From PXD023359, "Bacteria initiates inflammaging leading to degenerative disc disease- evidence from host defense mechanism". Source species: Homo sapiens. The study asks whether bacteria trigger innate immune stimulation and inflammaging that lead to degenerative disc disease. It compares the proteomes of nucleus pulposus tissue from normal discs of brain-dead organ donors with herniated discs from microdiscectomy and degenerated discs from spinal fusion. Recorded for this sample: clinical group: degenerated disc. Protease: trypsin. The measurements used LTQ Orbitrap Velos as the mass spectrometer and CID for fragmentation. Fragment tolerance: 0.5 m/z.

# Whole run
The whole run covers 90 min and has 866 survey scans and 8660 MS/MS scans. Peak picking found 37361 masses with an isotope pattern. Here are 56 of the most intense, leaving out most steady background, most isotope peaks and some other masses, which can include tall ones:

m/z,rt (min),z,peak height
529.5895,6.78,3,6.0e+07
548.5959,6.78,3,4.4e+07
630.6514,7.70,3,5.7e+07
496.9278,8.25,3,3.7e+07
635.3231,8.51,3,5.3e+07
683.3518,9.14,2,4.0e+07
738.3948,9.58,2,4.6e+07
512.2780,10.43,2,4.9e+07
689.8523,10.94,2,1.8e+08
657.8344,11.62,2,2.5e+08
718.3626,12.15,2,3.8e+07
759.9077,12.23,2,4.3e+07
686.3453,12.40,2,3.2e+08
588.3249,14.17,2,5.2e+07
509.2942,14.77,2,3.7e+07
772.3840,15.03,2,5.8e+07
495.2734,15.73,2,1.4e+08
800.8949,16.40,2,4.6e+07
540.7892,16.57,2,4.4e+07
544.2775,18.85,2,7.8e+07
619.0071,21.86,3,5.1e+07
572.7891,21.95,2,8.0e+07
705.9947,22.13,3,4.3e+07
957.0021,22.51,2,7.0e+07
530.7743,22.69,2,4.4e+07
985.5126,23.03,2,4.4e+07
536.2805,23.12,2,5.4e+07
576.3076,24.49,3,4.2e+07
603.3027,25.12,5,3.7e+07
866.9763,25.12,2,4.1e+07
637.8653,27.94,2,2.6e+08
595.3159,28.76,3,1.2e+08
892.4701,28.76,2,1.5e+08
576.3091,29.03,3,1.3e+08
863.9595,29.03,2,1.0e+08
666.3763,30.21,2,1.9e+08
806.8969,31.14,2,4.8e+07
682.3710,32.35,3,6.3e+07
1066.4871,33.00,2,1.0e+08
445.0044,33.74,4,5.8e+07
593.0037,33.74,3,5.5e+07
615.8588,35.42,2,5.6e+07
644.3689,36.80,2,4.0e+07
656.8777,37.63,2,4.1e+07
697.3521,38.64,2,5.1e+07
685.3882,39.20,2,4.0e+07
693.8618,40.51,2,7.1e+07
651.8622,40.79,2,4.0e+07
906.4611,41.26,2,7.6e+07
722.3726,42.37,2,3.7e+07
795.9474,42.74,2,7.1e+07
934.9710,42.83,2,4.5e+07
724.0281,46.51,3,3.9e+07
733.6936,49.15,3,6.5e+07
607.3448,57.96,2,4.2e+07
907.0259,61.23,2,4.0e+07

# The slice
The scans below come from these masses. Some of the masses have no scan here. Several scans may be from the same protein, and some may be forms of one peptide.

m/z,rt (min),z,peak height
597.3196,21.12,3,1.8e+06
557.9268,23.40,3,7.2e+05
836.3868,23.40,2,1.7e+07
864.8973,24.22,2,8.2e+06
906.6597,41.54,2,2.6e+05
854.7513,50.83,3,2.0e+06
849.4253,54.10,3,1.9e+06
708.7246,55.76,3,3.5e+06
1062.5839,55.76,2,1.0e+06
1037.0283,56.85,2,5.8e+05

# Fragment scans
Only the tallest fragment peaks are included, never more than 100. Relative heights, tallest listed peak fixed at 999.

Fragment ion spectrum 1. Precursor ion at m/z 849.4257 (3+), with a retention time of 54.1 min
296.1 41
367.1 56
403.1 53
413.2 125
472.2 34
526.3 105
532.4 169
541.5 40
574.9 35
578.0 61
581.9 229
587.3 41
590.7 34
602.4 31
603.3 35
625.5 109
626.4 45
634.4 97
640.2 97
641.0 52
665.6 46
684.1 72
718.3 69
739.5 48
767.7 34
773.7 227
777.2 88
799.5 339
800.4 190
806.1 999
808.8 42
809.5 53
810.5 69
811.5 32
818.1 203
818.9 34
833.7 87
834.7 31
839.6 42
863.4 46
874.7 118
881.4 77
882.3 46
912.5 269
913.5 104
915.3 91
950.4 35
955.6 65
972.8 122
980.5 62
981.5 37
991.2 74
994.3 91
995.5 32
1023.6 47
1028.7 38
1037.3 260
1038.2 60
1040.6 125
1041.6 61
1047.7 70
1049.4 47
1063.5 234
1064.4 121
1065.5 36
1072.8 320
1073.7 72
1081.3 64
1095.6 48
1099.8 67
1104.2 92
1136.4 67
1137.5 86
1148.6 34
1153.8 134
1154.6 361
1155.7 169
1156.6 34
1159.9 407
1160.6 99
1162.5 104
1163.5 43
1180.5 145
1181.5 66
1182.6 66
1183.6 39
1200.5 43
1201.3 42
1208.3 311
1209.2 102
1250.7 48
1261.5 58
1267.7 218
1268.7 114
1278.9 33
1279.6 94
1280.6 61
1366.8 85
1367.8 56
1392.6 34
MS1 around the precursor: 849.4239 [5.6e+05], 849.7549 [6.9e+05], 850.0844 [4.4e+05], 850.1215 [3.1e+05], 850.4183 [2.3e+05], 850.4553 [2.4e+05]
Top hit: MPC(pam)AEDYLSVVLNQLC(pam)VLHEK (0.99)
Source protein: Albumin (ALB, P02768)
Annotation: 413.2 is y3, 526.3 is y4, 625.5 is y5, 799.5 is y6, 912.5 is y7, 1040.6 is y8, 1154.6 is y9, 1267.7 is y10, 634.4 is y10++, 1366.8 is y11, 684.1 is y11++, 777.2 is y13++, 833.7 is y14++, 915.3 is y15++, 972.8 is y16++, 1037.3 is y17++, 1072.8 is y18++, 1159.9 is y19++, 773.7 is y19+++, 1208.3 is y20++, 806.1 is y20+++, 403.1 is b3, 603.3 is b5, 718.3 is b6, 881.4 is b7, 994.3 is b8, 1180.5 is b10, 1279.6 is b11, 640.2 is b11++, 1392.6 is b12, 818.1 is b14++, 874.7 is b15++, 1023.6 is y8-NH3, 1137.5 is y9-NH3, 863.4 is b7-H2O, 1063.5 is b9-H2O, 1162.5 is b10-H2O, 581.9 is b10-H2O++, 626.4 is y5 isotope, 800.4 is y6 isotope, 882.3 is b7 isotope, 913.5 is y7 isotope, 995.5 is b8 isotope, 1041.6 is y8 isotope, 1064.4 is b9-H2O isotope, 1155.7 is y9 isotope, 1163.5 is b10-H2O isotope, 1181.5 is b10 isotope, 1268.7 is y10 isotope, 1280.6 is b11 isotope, 1367.8 is y11 isotope

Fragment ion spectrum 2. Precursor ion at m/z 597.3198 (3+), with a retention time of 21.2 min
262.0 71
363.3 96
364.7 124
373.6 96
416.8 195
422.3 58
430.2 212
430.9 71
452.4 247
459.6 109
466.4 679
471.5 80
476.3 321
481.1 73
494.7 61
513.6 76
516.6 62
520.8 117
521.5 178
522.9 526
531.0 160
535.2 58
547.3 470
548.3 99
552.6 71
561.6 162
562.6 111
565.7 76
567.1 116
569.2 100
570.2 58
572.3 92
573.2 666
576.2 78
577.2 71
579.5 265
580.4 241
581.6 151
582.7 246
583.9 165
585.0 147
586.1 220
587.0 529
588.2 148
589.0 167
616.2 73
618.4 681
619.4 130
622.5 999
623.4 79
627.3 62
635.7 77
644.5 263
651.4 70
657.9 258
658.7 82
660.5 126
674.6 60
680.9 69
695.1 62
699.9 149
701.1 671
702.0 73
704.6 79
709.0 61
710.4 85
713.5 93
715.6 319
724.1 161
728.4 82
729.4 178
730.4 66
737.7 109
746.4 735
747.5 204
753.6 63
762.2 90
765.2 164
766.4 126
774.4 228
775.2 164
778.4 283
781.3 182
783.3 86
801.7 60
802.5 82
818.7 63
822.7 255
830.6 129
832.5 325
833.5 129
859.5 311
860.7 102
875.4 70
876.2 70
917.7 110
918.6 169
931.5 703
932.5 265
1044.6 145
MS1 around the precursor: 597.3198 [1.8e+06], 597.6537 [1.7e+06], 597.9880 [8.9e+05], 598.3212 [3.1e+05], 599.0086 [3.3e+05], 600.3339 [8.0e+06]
Top hit: none found

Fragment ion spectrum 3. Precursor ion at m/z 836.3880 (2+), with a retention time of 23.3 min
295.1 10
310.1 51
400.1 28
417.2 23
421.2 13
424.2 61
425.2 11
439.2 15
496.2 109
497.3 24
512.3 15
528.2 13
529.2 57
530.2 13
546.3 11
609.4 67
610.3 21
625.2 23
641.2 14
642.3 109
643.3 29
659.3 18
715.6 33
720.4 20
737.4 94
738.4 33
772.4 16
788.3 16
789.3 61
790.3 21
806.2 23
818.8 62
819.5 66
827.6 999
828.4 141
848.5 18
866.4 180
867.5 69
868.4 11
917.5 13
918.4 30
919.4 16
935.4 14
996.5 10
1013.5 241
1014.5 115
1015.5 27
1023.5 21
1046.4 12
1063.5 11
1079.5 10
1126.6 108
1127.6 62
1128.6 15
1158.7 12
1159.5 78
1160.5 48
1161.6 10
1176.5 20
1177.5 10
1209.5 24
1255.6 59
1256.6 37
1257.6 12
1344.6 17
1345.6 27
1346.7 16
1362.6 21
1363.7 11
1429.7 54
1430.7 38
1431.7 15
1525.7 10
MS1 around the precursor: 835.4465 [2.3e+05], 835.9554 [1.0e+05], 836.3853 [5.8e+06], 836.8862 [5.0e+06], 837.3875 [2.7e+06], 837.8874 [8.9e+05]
Top hit: QNC(pam)ELFEQLGEYK (0.99)
Source protein: Albumin (ALB, P02768)
Annotation: 310.1 is y2, 439.2 is y3, 496.2 is y4, 609.4 is y5, 737.4 is y6, 866.4 is y7, 1013.5 is y8, 1126.6 is y9, 1255.6 is y10, 1429.7 is y11, 715.6 is y11++, 417.2 is b3, 806.2 is b6, 935.4 is b7, 1362.6 is b11, 720.4 is y6-NH3, 400.1 is b3-NH3, 529.2 is b4-NH3, 642.3 is b5-NH3, 789.3 is b6-NH3, 918.4 is b7-NH3, 1159.5 is b9-NH3, 1345.6 is b11-NH3, 827.6 is parent-H2O++, 497.3 is y4 isotope, 530.2 is b4-NH3 isotope, 610.3 is y5 isotope, 643.3 is b5-NH3 isotope, 738.4 is y6 isotope, 790.3 is b6-NH3 isotope, 867.5 is y7 isotope, 919.4 is b7-NH3 isotope, 1014.5 is y8 isotope, 1127.6 is y9 isotope, 1160.5 is b9-NH3 isotope, 1256.6 is y10 isotope, 1346.7 is b11-NH3 isotope, 1363.7 is b11 isotope, 1430.7 is y11 isotope

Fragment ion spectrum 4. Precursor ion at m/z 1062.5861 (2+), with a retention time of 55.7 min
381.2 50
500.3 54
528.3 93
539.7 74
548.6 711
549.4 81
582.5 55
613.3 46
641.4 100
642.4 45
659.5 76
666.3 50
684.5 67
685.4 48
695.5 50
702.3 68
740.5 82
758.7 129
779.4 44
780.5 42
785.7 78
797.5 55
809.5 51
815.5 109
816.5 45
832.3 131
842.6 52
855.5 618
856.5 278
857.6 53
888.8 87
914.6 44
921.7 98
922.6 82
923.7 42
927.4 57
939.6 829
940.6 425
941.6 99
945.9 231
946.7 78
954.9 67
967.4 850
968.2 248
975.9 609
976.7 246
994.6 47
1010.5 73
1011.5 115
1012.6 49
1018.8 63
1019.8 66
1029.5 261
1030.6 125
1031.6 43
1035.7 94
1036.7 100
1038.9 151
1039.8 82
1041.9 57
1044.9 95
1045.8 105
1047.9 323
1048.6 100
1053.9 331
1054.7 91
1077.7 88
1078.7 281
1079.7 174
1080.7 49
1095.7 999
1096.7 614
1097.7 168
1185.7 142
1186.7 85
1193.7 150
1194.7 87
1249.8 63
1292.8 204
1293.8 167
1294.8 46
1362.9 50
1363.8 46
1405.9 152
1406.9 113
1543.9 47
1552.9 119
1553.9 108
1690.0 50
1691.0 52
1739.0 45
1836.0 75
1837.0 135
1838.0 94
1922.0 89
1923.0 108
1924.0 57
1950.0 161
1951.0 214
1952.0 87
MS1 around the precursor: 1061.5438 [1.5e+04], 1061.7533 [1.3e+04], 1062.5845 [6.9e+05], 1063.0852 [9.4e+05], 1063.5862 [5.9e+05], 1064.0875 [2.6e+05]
Top hit: SSPPWFIVDRPFLFFIR (0.90)
Source protein: Glia-derived nexin (SERPINE2, P07093)
Annotation: 582.5 is y4, 695.5 is y5, 842.6 is y6, 939.6 is y7, 1095.7 is y8, 548.6 is y8++, 702.3 is b6, 815.5 is b7, 914.6 is b8, 1029.5 is b9, 1185.7 is b10, 1690.0 is b14, 1837.0 is b15, 921.7 is y7-H2O, 1078.7 is y8-NH3, 1193.7 is y9-NH3, 1292.8 is y10-NH3, 1405.9 is y11-NH3, 1552.9 is y12-NH3, 1739.0 is y13-NH3, 1836.0 is y14-NH3, 797.5 is b7-H2O, 1011.5 is b9-H2O, 1922.0 is a16, 975.9 is y15++ or b16++, 1950.0 is b16 or y15, 1053.9 is parent-H2O++, 816.5 is b7 isotope, 940.6 is y7 isotope, 1012.6 is b9-H2O isotope, 1030.6 is b9 isotope, 1079.7 is y8-NH3 isotope, 1096.7 is y8 isotope, 1186.7 is b10 isotope, 1194.7 is y9-NH3 isotope, 1293.8 is y10-NH3 isotope, 1406.9 is y11-NH3 isotope, 1553.9 is y12-NH3 isotope, 1691.0 is b14 isotope, 1838.0 is b15 isotope

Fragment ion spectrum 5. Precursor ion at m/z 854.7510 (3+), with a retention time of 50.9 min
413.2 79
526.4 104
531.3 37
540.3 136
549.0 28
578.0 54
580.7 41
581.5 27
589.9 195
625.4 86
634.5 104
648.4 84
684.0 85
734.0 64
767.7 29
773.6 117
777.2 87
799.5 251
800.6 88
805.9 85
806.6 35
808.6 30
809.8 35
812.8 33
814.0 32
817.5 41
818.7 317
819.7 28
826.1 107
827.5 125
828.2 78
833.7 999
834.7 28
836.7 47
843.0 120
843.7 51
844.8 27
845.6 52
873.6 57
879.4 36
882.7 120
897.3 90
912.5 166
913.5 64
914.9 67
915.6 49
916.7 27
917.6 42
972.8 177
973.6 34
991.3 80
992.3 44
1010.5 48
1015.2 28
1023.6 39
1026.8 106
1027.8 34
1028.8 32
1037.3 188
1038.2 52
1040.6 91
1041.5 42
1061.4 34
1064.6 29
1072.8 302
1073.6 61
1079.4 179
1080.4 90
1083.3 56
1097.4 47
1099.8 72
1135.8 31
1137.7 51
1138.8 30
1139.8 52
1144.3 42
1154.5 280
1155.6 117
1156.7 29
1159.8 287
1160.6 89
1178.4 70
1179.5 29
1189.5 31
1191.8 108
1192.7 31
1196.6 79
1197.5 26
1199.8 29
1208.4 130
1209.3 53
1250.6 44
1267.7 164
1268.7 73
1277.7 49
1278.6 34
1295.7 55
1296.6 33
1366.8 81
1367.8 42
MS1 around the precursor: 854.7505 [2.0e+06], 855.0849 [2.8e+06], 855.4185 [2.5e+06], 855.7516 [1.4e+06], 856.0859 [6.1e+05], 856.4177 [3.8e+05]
Relative to scan 1, this peptide measures about 15.98 Da heavier. Shared peaks include that scan's y13++, y14++, y16++, y17++, y18++, y19++, y19+++ and y20+++. Moved by the same mass, divided by the ion's charge: scan 1's b7 to 897.3, b10 to 1196.6, b11 to 1295.7, b11++ to 648.4, b14++ to 826.1.
Top hit: M(ox)PC(pam)AEDYLSVVLNQLC(pam)VLHEK (0.98)
Source protein: Albumin (ALB, P02768)
Annotation: 413.2 is y3, 526.4 is y4, 625.4 is y5, 799.5 is y6, 912.5 is y7, 1040.6 is y8, 1154.5 is y9, 1267.7 is y10, 634.5 is y10++, 1366.8 is y11, 684.0 is y11++, 777.2 is y13++, 833.7 is y14++, 972.8 is y16++, 1037.3 is y17++, 1072.8 is y18++, 1159.8 is y19++, 773.6 is y19+++, 805.9 is y20+++, 897.3 is b7, 1097.4 is b9, 1196.6 is b10, 1295.7 is b11, 648.4 is b11++, 826.1 is b14++, 882.7 is b15++, 1079.4 is b9-H2O, 589.9 is b10-H2O++, 1208.4 is y20++ or b20++, 800.6 is y6 isotope, 913.5 is y7 isotope, 1041.5 is y8 isotope, 1080.4 is b9-H2O isotope, 1155.6 is y9 isotope, 1197.5 is b10 isotope, 1268.7 is y10 isotope, 1296.6 is b11 isotope, 1367.8 is y11 isotope

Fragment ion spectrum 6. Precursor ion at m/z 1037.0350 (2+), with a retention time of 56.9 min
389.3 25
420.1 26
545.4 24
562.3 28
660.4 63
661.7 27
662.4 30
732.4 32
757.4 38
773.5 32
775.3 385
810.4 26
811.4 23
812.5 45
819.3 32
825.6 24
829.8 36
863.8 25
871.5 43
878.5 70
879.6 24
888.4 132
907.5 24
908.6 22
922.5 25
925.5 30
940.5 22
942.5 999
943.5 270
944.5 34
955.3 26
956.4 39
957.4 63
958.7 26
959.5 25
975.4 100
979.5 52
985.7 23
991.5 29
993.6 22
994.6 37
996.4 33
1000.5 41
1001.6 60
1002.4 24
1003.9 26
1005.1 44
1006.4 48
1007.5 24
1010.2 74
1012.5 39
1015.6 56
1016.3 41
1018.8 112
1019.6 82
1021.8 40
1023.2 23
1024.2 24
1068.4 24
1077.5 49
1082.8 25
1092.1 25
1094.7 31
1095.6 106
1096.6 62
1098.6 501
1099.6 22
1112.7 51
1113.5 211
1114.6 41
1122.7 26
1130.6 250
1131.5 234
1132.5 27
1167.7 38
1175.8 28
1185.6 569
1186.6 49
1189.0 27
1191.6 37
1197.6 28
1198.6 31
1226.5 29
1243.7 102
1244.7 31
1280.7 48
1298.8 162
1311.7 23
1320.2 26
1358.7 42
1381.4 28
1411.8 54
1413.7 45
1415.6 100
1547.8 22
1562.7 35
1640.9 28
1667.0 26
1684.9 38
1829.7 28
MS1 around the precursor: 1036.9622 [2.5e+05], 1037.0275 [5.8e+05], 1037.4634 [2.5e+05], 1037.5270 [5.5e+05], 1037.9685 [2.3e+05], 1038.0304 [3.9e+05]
Top hit: (cam)-DM(ox)IDNLLSPDLIDGVLTR (0.70)
Source protein: Glia-derived nexin (SERPINE2, P07093), if the peptide is right
Annotation: 389.3 is y3, 545.4 is y5, 660.4 is y6, 773.5 is y7, 1001.6 is y9, 1098.6 is y10, 1185.6 is y11, 1298.8 is y12, 1411.8 is y13, 1640.9 is y15, 662.4 is b5, 775.3 is b6, 888.4 is b7, 975.4 is b8, 1413.7 is b12, 1684.9 is b15, 1167.7 is y11-H2O, 1280.7 is y12-H2O, 942.5 is y17-H2O++, 757.4 is b6-H2O, 871.5 is b7-NH3, 957.4 is b8-H2O, 1002.4 is y9 isotope, 1099.6 is y10 isotope, 1186.6 is y11 isotope

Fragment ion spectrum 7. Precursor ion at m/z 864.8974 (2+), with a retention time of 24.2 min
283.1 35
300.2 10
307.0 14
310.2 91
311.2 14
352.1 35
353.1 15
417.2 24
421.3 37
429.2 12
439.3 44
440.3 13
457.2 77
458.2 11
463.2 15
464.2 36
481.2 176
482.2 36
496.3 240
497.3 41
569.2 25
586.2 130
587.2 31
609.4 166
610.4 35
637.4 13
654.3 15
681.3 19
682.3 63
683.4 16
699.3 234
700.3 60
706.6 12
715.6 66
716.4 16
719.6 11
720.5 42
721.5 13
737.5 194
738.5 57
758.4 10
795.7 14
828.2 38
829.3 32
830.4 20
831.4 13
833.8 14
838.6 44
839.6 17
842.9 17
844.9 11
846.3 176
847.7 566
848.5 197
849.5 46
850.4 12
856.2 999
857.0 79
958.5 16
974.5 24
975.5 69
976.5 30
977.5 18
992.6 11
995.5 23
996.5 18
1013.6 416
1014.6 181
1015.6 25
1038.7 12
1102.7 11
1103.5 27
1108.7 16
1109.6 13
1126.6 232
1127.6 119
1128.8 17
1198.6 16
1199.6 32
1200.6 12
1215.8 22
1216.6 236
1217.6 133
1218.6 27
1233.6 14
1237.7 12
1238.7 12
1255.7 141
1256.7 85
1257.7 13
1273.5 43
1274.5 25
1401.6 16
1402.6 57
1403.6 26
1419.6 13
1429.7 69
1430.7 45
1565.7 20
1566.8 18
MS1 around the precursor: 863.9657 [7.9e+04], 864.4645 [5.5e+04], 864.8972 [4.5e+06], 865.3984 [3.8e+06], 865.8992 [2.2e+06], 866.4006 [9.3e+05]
Top hit: (cam)-QNC(pam)ELFEQLGEYK (0.45)
Source protein: Albumin (ALB, P02768), if the peptide is right
Annotation: 310.2 is y2, 439.3 is y3, 496.3 is y4, 609.4 is y5, 737.5 is y6, 1013.6 is y8, 1126.6 is y9, 1255.7 is y10, 1429.7 is y11, 715.6 is y11++, 421.3 is y3-H2O, 720.5 is y6-NH3, 995.5 is y8-H2O, 283.1 is b2-NH3, 457.2 is b3-NH3, 586.2 is b4-NH3, 699.3 is b5-NH3, 846.3 is b6-NH3, 974.5 is b7-H2O, 975.5 is b7-NH3, 1103.5 is b8-NH3, 1216.6 is b9-NH3, 1273.5 is b10-NH3, 1402.6 is b11-NH3, 1565.7 is b12-NH3, 856.2 is parent-H2O++, 440.3 is y3 isotope, 458.2 is b3-NH3 isotope, 497.3 is y4 isotope, 587.2 is b4-NH3 isotope, 610.4 is y5 isotope, 700.3 is b5-NH3 isotope, 721.5 is y6-NH3 isotope, 738.5 is y6 isotope, 976.5 is b7-NH3 isotope, 1014.6 is y8 isotope, 1127.6 is y9 isotope, 1217.6 is b9-NH3 isotope, 1256.7 is y10 isotope, 1274.5 is b10-NH3 isotope, 1403.6 is b11-NH3 isotope, 1430.7 is y11 isotope, 1566.8 is b12-NH3 isotope

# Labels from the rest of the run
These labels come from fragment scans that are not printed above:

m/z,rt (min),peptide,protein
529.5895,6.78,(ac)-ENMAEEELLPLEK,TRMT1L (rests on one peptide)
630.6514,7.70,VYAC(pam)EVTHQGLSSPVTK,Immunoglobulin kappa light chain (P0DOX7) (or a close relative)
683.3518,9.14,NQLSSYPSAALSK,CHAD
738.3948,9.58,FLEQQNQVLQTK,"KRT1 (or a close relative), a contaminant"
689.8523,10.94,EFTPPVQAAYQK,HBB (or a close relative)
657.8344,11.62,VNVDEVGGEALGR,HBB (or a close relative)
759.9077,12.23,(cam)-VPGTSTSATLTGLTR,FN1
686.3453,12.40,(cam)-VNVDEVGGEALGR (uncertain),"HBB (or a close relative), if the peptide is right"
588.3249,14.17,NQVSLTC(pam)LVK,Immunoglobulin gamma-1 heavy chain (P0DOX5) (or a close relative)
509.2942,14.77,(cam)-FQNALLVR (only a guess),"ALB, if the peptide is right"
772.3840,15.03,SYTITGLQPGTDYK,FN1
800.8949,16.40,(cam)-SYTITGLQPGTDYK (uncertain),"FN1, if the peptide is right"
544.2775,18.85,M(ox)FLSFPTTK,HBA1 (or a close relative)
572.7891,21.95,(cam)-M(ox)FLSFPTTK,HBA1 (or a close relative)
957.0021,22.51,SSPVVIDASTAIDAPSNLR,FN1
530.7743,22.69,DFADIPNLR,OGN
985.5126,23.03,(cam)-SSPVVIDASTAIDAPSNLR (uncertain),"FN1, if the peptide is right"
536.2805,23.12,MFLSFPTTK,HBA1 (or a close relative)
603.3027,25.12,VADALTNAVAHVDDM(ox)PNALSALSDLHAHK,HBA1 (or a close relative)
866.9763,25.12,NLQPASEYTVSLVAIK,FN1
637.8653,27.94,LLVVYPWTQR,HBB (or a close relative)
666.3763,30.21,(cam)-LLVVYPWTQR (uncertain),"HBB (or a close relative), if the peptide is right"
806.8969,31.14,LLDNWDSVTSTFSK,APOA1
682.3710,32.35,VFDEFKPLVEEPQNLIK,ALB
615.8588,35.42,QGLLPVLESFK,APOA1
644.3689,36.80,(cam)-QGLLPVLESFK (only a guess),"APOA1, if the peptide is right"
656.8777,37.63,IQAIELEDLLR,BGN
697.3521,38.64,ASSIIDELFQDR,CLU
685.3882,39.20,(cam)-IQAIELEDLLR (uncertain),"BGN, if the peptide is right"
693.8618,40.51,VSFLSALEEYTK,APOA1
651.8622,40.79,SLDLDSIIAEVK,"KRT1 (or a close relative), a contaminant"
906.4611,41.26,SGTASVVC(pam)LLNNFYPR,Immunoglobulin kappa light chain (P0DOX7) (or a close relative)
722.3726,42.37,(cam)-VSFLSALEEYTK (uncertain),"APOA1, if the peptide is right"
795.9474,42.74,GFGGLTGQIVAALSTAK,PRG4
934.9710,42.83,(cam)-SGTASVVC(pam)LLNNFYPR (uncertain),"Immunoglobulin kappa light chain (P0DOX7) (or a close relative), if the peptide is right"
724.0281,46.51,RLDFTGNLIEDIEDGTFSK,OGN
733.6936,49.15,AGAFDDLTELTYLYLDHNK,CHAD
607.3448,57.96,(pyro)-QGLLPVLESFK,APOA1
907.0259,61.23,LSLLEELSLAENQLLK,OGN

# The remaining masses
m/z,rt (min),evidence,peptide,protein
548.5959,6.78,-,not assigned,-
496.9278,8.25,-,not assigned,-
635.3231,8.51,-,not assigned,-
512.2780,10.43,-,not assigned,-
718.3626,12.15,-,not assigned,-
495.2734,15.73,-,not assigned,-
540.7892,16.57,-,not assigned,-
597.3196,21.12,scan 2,not assigned,-
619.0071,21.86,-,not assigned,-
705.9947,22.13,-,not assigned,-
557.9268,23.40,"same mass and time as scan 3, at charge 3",QNC(pam)ELFEQLGEYK,ALB
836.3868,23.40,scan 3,QNC(pam)ELFEQLGEYK,ALB
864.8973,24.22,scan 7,(cam)-QNC(pam)ELFEQLGEYK (only a guess),"ALB, if the peptide is right"
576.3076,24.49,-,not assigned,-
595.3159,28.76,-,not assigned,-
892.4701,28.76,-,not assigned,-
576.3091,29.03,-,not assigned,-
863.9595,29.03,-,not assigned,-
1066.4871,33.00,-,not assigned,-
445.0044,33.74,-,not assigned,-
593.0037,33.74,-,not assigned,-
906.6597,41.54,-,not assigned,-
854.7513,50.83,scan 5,M(ox)PC(pam)AEDYLSVVLNQLC(pam)VLHEK,ALB
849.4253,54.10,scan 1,MPC(pam)AEDYLSVVLNQLC(pam)VLHEK,ALB
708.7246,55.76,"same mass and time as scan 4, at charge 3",SSPPWFIVDRPFLFFIR,SERPINE2
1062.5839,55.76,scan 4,SSPPWFIVDRPFLFFIR,SERPINE2
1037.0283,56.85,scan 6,(cam)-DM(ox)IDNLLSPDLIDGVLTR (uncertain),"SERPINE2, if the peptide is right"

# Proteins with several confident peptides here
- Scans 1, 3 and 5: 2 peptides of Albumin (ALB, P02768). These scans cover residues 414-426 and 470-490 of its 609 residues. Scan 7 may belong here too.